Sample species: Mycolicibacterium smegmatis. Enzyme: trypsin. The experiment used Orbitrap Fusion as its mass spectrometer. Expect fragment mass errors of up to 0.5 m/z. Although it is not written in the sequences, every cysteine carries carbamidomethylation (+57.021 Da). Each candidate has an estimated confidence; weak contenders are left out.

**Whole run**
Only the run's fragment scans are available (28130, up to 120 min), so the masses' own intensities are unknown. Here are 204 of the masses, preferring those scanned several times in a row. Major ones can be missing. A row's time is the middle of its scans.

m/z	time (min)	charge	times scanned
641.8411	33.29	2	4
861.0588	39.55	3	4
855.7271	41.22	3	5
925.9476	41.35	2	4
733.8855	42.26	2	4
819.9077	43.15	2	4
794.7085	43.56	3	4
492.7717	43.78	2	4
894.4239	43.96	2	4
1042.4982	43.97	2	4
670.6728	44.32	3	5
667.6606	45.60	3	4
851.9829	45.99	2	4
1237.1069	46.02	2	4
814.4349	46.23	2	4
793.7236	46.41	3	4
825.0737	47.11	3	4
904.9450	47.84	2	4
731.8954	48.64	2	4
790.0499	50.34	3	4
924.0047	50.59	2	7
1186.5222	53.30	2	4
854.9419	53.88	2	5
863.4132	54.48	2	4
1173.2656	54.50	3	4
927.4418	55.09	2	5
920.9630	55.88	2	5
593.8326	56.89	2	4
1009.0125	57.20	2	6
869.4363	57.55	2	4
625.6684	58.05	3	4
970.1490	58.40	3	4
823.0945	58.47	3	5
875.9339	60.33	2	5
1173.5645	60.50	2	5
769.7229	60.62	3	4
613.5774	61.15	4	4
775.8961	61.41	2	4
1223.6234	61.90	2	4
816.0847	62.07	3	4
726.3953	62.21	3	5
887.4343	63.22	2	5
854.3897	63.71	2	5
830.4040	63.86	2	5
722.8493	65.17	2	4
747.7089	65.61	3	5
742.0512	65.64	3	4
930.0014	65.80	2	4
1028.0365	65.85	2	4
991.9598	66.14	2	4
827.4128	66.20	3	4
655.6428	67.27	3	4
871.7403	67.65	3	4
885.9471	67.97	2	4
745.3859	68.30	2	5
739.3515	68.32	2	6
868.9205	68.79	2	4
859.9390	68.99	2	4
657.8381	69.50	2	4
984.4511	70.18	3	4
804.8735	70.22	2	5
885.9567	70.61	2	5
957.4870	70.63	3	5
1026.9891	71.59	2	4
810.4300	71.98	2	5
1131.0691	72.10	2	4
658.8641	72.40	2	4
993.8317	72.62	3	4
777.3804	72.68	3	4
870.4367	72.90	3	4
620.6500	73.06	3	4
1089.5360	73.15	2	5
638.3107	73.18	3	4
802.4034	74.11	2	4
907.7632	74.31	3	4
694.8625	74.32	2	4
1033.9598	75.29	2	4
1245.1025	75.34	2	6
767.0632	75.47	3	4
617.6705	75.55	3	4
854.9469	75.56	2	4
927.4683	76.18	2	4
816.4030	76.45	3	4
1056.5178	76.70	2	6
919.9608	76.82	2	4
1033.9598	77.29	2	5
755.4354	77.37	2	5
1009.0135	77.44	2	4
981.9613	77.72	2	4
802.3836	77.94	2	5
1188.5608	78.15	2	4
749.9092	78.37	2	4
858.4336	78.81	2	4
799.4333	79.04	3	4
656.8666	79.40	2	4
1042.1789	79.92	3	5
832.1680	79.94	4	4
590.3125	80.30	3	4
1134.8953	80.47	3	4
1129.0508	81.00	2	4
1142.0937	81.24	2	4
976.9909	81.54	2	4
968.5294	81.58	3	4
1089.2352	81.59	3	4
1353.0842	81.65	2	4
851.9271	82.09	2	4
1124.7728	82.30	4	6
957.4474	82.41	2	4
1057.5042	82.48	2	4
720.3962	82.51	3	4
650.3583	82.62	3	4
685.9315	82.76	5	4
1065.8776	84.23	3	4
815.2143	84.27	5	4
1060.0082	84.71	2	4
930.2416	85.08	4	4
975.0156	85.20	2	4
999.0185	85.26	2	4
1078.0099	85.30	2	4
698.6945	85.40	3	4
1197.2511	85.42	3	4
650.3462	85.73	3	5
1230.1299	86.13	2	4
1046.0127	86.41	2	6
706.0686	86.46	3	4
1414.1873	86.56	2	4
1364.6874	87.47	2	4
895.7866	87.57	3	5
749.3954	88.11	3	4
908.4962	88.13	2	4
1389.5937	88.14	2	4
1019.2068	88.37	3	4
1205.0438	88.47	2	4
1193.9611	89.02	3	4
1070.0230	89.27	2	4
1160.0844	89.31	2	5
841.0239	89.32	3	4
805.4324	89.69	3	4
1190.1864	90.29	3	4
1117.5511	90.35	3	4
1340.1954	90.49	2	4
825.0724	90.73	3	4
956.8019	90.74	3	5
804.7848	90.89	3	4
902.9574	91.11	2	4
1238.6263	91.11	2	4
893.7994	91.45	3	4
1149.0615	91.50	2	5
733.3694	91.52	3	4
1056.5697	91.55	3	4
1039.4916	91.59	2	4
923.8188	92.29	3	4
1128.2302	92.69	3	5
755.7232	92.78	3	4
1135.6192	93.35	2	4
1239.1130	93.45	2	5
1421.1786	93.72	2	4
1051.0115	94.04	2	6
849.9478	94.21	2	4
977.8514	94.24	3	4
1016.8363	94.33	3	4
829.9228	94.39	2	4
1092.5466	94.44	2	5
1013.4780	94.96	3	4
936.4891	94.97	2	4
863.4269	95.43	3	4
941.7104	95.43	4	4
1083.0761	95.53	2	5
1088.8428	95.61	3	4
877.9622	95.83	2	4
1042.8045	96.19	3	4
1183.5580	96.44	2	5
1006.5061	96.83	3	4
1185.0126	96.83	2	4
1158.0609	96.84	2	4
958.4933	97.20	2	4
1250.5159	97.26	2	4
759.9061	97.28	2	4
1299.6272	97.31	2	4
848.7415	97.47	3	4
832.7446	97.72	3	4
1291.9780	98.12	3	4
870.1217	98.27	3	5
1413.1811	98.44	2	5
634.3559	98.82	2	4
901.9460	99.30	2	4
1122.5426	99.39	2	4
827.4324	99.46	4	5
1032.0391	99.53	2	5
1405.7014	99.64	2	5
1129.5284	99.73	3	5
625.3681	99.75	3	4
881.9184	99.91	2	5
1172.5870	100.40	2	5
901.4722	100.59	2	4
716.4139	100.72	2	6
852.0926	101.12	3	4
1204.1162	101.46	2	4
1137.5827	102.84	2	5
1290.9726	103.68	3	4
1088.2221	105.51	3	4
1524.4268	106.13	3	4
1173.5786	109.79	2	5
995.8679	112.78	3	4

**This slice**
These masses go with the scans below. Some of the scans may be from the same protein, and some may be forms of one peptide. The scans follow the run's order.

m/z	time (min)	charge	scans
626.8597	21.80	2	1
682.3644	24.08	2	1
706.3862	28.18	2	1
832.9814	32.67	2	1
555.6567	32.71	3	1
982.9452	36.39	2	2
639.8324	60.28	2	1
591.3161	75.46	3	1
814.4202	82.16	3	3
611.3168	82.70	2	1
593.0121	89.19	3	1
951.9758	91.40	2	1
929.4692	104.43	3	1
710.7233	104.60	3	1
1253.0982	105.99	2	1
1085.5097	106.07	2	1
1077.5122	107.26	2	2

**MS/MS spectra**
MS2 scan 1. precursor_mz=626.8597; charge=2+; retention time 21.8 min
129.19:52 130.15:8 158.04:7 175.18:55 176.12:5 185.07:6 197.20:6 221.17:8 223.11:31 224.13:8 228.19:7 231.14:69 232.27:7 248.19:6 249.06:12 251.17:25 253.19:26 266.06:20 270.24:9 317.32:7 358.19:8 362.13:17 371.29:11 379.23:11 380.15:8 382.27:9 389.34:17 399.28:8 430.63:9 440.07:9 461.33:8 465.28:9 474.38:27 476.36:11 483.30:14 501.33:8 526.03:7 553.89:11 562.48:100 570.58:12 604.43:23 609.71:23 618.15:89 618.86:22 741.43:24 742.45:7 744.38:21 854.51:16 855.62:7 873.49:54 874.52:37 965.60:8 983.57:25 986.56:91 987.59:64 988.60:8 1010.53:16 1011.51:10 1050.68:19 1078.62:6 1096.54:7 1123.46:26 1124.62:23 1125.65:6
Peak assignments: 175.18 = y(1) +R; 476.36 = y(4) +TSI; 604.43 = y(5) +Q; 741.43 = y(6) +H; 854.51 = y(7) +I; 983.57 = y(8) +E; 570.58 = y(9)++ +R; 270.24 = b(2) +LR; 399.28 = b(3) +E; 389.34 = b(6)++ +IHQ; 440.07 = b(7)++ +T; 965.60 = b(8) +S; 1078.62 = b(9) +I; 158.04 = y(1)-NH3; 358.19 = y(3)-NH3; 253.19 = b(2)-NH3; 382.27 = b(3)-NH3; 1050.68 = a(9); 371.29 = a(3) or y(6)++; 483.30 = b(8)++ or y(8)-H2O++; 618.15 = p-H2O++; 742.45 = y(6) 13C; 855.62 = y(7) 13C
Best match: LREIHQTSIR
Confidence: almost certain

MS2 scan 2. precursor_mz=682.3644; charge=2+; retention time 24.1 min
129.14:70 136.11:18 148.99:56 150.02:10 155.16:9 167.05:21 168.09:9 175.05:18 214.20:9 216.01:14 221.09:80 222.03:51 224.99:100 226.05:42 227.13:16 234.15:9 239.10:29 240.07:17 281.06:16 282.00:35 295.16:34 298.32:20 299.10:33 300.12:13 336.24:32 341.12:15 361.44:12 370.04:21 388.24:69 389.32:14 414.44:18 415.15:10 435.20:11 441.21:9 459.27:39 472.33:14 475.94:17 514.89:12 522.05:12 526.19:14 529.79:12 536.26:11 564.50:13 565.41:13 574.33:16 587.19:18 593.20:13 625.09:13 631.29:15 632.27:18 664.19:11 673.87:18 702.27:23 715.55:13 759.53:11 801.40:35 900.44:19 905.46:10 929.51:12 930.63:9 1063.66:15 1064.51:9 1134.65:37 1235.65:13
Peak assignments: 234.15 = y(2) +SK; 388.24 = y(4) +PG; 459.27 = y(5) +A; 574.33 = y(6) +D; 631.29 = y(7) +G; 702.27 = y(8) +A; 801.40 = y(9) +V; 900.44 = y(10) +V; 1063.66 = y(11) +Y; 1134.65 = y(12) +A; 1235.65 = y(13) +T; 905.46 = b(9); 129.14 = y(1)-H2O; 441.21 = y(5)-H2O; 136.11 = imm. Y; 389.32 = y(4) 13C; 1064.51 = y(11) 13C
Best match: KTAYVVAGDAPGSK
Confidence: almost certain

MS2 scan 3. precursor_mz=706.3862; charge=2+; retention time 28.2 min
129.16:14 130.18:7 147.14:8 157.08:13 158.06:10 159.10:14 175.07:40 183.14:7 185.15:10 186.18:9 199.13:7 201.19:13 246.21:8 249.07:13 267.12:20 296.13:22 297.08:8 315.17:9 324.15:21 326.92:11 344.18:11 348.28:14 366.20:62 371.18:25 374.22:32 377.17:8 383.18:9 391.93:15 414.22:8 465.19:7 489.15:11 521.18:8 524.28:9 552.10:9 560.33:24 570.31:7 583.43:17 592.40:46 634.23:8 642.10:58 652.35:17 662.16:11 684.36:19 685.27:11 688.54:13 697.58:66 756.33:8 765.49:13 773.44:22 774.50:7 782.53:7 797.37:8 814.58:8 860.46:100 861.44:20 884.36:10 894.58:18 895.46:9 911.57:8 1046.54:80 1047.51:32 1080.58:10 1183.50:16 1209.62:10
Peak assignments: 175.07 = y(1) +R; 371.18 = y(3) +PV; 782.53 = y(7); 391.93 = y(7)++; 911.57 = y(8) +E; 642.10 = y(12)++; 315.17 = b(3) +EGQ; 814.58 = b(8); 521.18 = b(10)++ +AR; 157.08 = y(1)-H2O; 652.35 = y(6)-NH3; 765.49 = y(7)-NH3; 894.58 = y(8)-NH3; 1080.58 = y(10)-NH3; 797.37 = b(8)-NH3; 159.10 = a(2); 374.22 = a(4); 697.58 = p-H2O++; 895.46 = y(8)-NH3 13C
Best match: EGQSVELAARPVR
Confidence: almost certain

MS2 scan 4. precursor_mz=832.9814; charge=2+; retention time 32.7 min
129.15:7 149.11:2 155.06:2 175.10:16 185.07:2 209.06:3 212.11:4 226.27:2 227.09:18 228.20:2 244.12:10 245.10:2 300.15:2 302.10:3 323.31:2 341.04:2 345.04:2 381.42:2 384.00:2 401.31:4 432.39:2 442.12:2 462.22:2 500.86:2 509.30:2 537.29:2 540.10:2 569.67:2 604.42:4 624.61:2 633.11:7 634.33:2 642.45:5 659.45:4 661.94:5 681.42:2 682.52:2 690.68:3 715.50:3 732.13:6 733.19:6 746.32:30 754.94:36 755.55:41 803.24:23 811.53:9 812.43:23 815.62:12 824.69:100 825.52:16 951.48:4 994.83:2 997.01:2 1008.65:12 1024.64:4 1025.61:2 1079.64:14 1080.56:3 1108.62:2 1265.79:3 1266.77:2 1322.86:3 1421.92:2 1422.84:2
Peak assignments: 175.10 = y(1) +R; 401.31 = y(3) +PE; 1421.92 = y(13); 244.12 = b(2) +SR; 681.42 = b(7); 1108.62 = b(11); 746.32 = b(14)++ +RPE; 1079.64 = y(9)-H2O; 226.27 = b(2)-H2O; 227.09 = b(2)-NH3; 323.31 = b(3)-H2O; 1422.84 = y(13) 13C
Best match: SRPGVALVTLNRPER
Confidence: almost certain

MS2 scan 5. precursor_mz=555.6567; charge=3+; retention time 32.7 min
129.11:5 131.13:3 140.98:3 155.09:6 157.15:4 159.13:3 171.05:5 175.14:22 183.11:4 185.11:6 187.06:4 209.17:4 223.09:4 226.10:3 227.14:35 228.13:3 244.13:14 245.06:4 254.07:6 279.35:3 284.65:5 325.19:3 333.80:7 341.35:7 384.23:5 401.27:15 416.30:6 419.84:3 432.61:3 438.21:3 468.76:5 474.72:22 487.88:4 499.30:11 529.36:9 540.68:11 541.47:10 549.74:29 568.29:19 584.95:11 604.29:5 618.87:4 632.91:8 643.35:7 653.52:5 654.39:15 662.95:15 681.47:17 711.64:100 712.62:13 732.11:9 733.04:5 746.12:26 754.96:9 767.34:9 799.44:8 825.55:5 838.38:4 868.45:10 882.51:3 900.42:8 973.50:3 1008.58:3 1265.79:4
Same neutral mass as scan 4, in a different charge state and at about the same time. Recurring here: that scan's b(2), b(14)++, y(1) and y(3).
Peak assignments: 175.14 = y(1) +R; 401.27 = y(3) +PE; 279.35 = y(4)++ +R; 584.95 = y(10)++; 662.95 = y(12)++ +GV; 711.64 = y(13)++ +P; 474.72 = y(13)+++; 244.13 = b(2) +SR; 568.29 = b(6); 284.65 = b(6)++; 632.91 = b(12)++; 746.12 = b(14)++ +PE; 157.15 = y(1)-H2O; 767.34 = y(6)-NH3; 868.45 = y(7)-NH3; 226.10 = b(2)-H2O; 227.14 = b(2)-NH3; 681.47 = b(7) or b(13)++
Best match: SRPGVALVTLNRPER
Confidence: almost certain

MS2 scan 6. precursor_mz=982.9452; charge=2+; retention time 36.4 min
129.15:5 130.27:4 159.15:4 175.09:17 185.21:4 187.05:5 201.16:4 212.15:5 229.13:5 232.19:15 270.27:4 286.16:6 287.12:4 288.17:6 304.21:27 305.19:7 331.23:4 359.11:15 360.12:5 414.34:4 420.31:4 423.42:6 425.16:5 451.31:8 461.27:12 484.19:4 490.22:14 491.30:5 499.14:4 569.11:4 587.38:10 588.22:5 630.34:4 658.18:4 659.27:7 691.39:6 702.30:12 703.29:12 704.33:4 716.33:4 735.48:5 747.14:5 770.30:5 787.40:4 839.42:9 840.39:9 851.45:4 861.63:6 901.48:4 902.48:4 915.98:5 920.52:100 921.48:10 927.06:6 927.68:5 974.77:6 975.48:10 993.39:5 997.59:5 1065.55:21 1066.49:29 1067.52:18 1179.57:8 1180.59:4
Peak assignments: 175.09 = y(1) +R; 304.21 = y(2) +E; 490.22 = y(4) +AD; 702.30 = y(6) +PD; 839.42 = y(7) +H; 1065.55 = y(9) +PE; 359.11 = b(4); 587.38 = b(6) +VE; 658.18 = b(7) +A; 787.40 = b(8) +E; 997.59 = b(10) +LP; 286.16 = y(2)-H2O; 212.15 = b(3)-H2O; 331.23 = a(4); 630.34 = a(7); 360.12 = b(4) 13C; 491.30 = y(4) 13C
Best match: ATGEVEAELPEHPDADER
Confidence: almost certain

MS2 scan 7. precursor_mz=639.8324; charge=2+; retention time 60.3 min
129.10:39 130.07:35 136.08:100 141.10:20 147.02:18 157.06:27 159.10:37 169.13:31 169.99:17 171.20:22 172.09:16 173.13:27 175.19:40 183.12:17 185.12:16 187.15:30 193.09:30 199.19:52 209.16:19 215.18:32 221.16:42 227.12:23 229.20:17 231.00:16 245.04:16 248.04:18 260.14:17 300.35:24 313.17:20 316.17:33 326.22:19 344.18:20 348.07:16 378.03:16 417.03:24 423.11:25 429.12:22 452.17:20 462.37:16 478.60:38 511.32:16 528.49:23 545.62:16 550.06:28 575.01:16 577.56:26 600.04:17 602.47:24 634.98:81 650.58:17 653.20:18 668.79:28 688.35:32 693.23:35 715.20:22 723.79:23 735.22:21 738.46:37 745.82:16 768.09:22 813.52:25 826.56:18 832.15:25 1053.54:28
Peak assignments: 316.17 = y(3) +PAE; 738.46 = y(7); 227.12 = b(2) +LL; 735.22 = b(7); 209.16 = b(2)-H2O; 199.19 = a(2)
Best match: LLEQGPPVEPAE
Confidence: about even
Alternatives: ASYFVWTYLK selected as M+1 [less likely]

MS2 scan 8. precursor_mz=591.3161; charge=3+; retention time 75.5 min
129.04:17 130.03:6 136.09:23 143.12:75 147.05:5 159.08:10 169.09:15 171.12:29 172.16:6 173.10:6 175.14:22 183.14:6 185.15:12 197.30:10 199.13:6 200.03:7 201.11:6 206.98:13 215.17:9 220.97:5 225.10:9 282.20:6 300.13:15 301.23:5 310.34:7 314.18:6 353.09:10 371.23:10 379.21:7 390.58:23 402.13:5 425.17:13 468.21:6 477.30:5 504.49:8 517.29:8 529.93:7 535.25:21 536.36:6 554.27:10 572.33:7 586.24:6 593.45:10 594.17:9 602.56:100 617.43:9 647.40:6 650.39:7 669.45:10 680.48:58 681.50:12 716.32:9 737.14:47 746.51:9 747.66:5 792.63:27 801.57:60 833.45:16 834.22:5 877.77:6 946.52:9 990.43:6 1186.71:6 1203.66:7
Peak assignments: 175.14 = y(1) +R; 535.25 = y(4) +GFR; 650.39 = y(5) +D; 504.49 = y(8)++ +LDE; 554.27 = y(9)++ +V; 1203.66 = y(10) +P; 602.56 = y(10)++; 402.13 = y(10)+++; 680.48 = y(12)++ +GV; 737.14 = y(13)++ +L; 801.57 = y(14)++ +E; 171.12 = b(2) +AV; 300.13 = b(3) +E; 314.18 = y(2)-NH3; 517.29 = y(4)-H2O; 990.43 = y(8)-NH3; 593.45 = y(10)-H2O++; 792.63 = y(14)-H2O++; 282.20 = b(3)-H2O; 143.12 = a(2); 536.36 = y(4) 13C
Best match: AVELGVPVLDEDGFRR
Confidence: almost certain

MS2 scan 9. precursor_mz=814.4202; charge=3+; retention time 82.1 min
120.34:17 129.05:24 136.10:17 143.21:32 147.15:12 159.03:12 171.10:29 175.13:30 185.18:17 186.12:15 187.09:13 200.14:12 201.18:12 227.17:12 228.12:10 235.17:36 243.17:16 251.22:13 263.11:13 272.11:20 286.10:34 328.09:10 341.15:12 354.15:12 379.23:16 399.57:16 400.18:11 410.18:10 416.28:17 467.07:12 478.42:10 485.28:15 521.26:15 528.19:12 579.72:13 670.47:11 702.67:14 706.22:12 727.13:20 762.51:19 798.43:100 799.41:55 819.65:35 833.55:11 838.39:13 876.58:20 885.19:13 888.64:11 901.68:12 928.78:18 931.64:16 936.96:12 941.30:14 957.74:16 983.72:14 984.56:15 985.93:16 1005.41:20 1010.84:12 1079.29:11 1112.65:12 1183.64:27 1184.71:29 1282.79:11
Peak assignments: 175.13 = y(1) +R; 272.11 = y(2) +P; 798.43 = y(7); 1112.65 = y(10) +EGK; 1183.64 = y(11) +A; 1282.79 = y(12) +V; 727.13 = y(14)++ +GL; 485.28 = y(14)+++; 762.51 = y(15)++ +A; 819.65 = y(16)++ +N; 171.10 = b(2) +VA; 286.10 = b(3) +D; 931.64 = y(18)-H2O++; 143.21 = a(2); 799.41 = y(7) 13C
Best match: VADFEELNAGLVAEGKPPFANPR
Confidence: almost certain

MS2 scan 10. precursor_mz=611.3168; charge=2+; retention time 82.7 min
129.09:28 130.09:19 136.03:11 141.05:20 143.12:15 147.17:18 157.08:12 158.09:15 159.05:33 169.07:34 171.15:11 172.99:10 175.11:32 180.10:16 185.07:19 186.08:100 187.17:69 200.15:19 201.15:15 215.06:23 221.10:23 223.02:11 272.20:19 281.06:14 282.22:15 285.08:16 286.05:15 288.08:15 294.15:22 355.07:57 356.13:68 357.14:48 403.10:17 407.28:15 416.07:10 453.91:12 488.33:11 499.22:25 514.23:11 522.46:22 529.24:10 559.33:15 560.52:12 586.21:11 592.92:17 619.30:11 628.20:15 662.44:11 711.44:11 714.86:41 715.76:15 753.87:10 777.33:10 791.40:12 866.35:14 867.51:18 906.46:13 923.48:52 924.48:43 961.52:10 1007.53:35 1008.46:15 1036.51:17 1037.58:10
Peak assignments: 147.17 = y(1) +K; 294.15 = y(2) +F; 407.28 = y(3) +L; 355.07 = y(5)++ +WD; 866.35 = y(7) +GT; 923.48 = y(8) +G; 1036.51 = y(9) +I; 186.08 = b(2) +AN; 356.13 = b(4) +IG; 514.23 = b(6) +GT; 129.09 = y(1)-H2O; 791.40 = y(6)-H2O; 906.46 = y(8)-NH3; 169.07 = b(2)-NH3; 282.22 = b(3)-NH3; 158.09 = a(2); 159.05 = imm. W; 1037.58 = y(9) 13C
Best match: ANIGGTWDLFK
Confidence: almost certain

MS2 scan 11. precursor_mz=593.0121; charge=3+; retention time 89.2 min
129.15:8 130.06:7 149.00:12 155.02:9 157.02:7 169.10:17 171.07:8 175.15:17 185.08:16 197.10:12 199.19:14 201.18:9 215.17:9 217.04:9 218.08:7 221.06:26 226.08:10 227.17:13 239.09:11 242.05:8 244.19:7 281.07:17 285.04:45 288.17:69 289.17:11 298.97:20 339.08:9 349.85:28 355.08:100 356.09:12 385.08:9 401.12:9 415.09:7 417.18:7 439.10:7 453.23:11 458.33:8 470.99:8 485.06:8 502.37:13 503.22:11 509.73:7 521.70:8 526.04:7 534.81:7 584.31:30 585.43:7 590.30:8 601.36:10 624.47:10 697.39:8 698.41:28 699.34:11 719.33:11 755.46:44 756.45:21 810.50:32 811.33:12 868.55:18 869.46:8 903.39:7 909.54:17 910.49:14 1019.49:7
Peak assignments: 175.15 = y(1) +R; 288.17 = y(2) +L; 502.37 = y(4) +VD; 601.36 = y(5) +V; 698.41 = y(6) +P; 349.85 = y(6)++; 755.46 = y(7) +G; 868.55 = y(8) +L; 129.15 = b(3)++ +KAG; 584.31 = b(6) +DVI; 810.50 = b(8) +PE; 909.54 = b(9) +V; 239.09 = b(3)-H2O; 355.08 = b(4)-NH3; 453.23 = b(5)-H2O; 356.09 = b(4)-NH3 13C; 585.43 = b(6) 13C; 699.34 = y(6) 13C; 756.45 = y(7) 13C; 811.33 = b(8) 13C; 869.46 = y(8) 13C
Best match: KAGDVIPEVLGPVVDLR
Confidence: almost certain

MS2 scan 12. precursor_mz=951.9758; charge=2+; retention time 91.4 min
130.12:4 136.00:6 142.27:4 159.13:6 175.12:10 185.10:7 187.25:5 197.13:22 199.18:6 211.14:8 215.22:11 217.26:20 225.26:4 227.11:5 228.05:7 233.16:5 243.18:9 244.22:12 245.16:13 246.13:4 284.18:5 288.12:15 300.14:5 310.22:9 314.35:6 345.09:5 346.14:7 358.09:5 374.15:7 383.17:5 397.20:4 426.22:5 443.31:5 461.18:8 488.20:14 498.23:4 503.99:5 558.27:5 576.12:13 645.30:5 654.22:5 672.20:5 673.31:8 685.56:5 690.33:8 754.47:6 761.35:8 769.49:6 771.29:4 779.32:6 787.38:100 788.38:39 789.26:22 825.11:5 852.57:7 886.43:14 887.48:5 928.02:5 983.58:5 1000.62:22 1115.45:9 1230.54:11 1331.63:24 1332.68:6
Peak assignments: 175.12 = y(1) +R; 288.12 = y(2) +L; 488.20 = y(4) +AE; 690.33 = y(6) +SD; 787.38 = y(7) +P; 886.43 = y(8) +V; 1000.62 = y(9) +N; 1115.45 = y(10) +D; 558.27 = y(10)++; 1230.54 = y(11) +D; 1331.63 = y(12) +T; 215.22 = b(2) +LT; 197.13 = b(2)-H2O; 310.22 = b(3)-H2O; 187.25 = a(2); 300.14 = a(3); 397.20 = a(4); 645.30 = a(6); 887.48 = y(8) 13C; 1332.68 = y(12) 13C
Best match: LTLPFTDDNVPSDAELR
Confidence: almost certain

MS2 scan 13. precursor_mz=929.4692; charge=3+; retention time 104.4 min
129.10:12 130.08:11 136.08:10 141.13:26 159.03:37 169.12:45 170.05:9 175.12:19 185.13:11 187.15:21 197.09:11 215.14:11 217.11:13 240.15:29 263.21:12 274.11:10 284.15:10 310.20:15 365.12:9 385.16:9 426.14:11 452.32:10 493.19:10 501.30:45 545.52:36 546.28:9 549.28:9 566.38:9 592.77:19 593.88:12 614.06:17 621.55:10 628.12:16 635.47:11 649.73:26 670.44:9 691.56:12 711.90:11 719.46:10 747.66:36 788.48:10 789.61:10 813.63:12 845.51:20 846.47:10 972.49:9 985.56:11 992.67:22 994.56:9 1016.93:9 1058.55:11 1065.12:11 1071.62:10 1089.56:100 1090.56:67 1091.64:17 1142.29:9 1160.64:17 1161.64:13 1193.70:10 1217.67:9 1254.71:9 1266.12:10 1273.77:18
Peak assignments: 175.12 = y(1) +R; 274.11 = y(2) +V; 719.46 = y(6); 1089.56 = y(10); 1217.67 = y(11) +Q; 972.49 = y(18)++; 1065.12 = y(20)++ +DA; 1193.70 = y(23)++ +SGL; 215.14 = b(2) +TL; 1071.62 = y(10)-H2O; 197.09 = b(2)-H2O; 187.15 = a(2); 545.52 = y(10)++ or b(5); 159.03 = imm. W; 1090.56 = y(10) 13C
Best match: TLWSGLDAASLEGHMQAEGLGQLFVR
Confidence: highly likely

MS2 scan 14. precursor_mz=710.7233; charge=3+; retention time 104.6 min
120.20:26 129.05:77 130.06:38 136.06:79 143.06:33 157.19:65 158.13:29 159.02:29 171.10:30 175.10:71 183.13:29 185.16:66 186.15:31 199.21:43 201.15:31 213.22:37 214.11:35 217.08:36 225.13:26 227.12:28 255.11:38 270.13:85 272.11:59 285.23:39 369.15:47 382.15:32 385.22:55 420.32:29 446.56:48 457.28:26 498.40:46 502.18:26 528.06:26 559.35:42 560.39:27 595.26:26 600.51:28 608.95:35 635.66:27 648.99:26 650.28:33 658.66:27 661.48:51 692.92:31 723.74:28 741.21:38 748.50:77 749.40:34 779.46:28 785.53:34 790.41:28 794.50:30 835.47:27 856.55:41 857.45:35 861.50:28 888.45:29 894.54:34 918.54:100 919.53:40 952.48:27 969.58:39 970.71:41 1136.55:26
Peak assignments: 175.10 = y(1) +R; 272.11 = y(2) +P; 385.22 = y(3) +L; 498.40 = y(4) +L; 661.48 = y(5) +Y; 748.50 = y(6) +S; 861.50 = y(7) +L; 918.54 = y(8) +G; 143.06 = b(2) +AA; 635.66 = b(14)++; 183.13 = b(3)-NH3; 794.50 = b(9)-H2O; 952.48 = b(11)-H2O; 969.58 = b(20)-H2O++; 136.06 = imm. Y; 749.40 = y(6) 13C; 919.53 = y(8) 13C
Best match: AAGINNGLTASELGLSYLLPR
Confidence: almost certain

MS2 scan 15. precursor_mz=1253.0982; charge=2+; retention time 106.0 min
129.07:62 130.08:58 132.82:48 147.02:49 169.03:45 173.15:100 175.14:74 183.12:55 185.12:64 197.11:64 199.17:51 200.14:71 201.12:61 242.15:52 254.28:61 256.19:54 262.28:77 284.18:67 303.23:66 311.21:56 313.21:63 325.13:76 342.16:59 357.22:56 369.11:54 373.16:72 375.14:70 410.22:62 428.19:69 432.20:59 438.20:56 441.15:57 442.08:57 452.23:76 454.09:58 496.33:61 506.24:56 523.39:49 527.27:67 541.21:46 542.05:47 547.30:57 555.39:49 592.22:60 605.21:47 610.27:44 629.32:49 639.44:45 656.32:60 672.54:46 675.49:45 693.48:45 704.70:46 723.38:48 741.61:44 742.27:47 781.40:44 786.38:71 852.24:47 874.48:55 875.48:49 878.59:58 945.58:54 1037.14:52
Peak assignments: 147.02 = y(1) +K; 262.28 = y(2) +D; 375.14 = y(3) +I; 432.20 = y(4) +G; 675.49 = y(6) +EN; 874.48 = y(8) +AQ; 945.58 = y(9) +A; 541.21 = b(6); 129.07 = y(1)-H2O; 183.12 = b(2)-H2O; 369.11 = b(4)-H2O; 610.27 = b(7)-H2O; 723.38 = b(8)-H2O; 173.15 = a(2)
Best match: SIADGPSIWNYINEAAQENGIDK
Confidence: highly likely

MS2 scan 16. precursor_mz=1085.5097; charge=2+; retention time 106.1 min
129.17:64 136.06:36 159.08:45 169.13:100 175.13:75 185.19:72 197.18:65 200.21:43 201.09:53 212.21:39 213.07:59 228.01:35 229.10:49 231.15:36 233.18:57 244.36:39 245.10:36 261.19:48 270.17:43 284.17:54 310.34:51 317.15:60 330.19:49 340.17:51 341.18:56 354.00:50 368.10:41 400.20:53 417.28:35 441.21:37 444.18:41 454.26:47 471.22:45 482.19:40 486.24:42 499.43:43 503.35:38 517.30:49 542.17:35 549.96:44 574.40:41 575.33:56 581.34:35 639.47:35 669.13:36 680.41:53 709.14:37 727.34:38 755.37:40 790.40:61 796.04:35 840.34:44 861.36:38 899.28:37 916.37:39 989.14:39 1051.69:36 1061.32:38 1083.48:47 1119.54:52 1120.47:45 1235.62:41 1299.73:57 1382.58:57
Peak assignments: 175.13 = y(1) +R; 317.15 = y(3) +AA; 503.35 = y(4) +W; 574.40 = y(5) +A; 1119.54 = y(10); 261.19 = b(2) +M[+15.9949]L; 1382.58 = b(12); 330.19 = b(3)-H2O; 233.18 = a(2); 159.08 = imm. W; 1120.47 = y(10) 13C
Best match: M[+15.9949]LSLDNVFDSDELTAWAAR
Confidence: highly likely

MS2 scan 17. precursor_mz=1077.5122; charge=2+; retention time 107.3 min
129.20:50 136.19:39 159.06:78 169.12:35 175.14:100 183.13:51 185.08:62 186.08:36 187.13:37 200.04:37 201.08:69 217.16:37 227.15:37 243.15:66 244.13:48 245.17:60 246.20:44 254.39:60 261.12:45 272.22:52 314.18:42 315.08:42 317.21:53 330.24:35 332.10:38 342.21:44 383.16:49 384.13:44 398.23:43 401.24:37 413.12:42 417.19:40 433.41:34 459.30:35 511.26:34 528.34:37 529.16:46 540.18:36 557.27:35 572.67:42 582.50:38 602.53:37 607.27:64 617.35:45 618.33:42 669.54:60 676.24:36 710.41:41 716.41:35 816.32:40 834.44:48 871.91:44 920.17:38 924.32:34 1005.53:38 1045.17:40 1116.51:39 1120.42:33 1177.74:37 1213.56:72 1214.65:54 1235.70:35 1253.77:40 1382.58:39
Against scan 16, this peptide measures about 16.00 Da lighter. Shared peaks include that scan's y(1) and y(3). Moved by the same mass: scan 16's b(2) to 245.17.
Peak assignments: 175.14 = y(1) +R; 317.21 = y(3) +AA; 245.17 = b(2) +ML; 332.10 = b(3) +S; 227.15 = b(2)-H2O; 314.18 = b(3)-H2O; 217.16 = a(2); 159.06 = imm. W
Best match: MLSLDNVFDSDELTAWAAR
Confidence: highly likely

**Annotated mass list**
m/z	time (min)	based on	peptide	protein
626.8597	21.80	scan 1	LREIHQTSIR	bpa
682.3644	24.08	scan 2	KTAYVVAGDAPGSK	ligA
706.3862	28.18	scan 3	EGQSVELAARPVR	truB
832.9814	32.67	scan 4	SRPGVALVTLNRPER	echA12
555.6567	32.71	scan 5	SRPGVALVTLNRPER	echA12
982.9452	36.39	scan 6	ATGEVEAELPEHPDADER	ligA
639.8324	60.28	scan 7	LLEQGPPVEPAE (uncertain)	ligA, if the peptide is right
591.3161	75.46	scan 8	AVELGVPVLDEDGFRR	ligA
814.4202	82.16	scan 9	VADFEELNAGLVAEGKPPFANPR	ligA
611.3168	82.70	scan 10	ANIGGTWDLFK	ethA
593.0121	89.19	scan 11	KAGDVIPEVLGPVVDLR	ligA
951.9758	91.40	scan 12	LTLPFTDDNVPSDAELR	bpa
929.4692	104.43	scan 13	TLWSGLDAASLEGHMQAEGLGQLFVR	echA12
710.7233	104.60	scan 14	AAGINNGLTASELGLSYLLPR	echA12
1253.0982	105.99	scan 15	SIADGPSIWNYINEAAQENGIDK	ethA
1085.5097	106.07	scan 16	M[+15.9949]LSLDNVFDSDELTAWAAR	ligA
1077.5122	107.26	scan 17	MLSLDNVFDSDELTAWAAR	ligA

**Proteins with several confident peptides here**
- Scans 1 and 12: 2 peptides of Bacterial proteasome activator (bpa, A0R5Z0). These scans cover residues 70-79 and 96-112 of its 175 residues.
- Scans 2, 6, 8, 9, 11, 16 and 17: 6 peptides of DNA ligase A (ligA, A0QUW7). These scans cover residues 5-22, 97-115, 197-219, 397-413, 657-670 and 674-689 of its 701 residues. Scan 7 may belong here too.
- Scans 4, 5, 13 and 14: 3 peptides of Enoyl-CoA hydratase (echA12, I7G1B9). These scans cover residues 15-29, 143-163 and 225-250 of its 275 residues.
- Scans 10 and 15: 2 peptides of FAD-containing monooxygenase EthA (ethA, A0R665). These scans cover residues 39-49 and 74-96 of its 492 residues.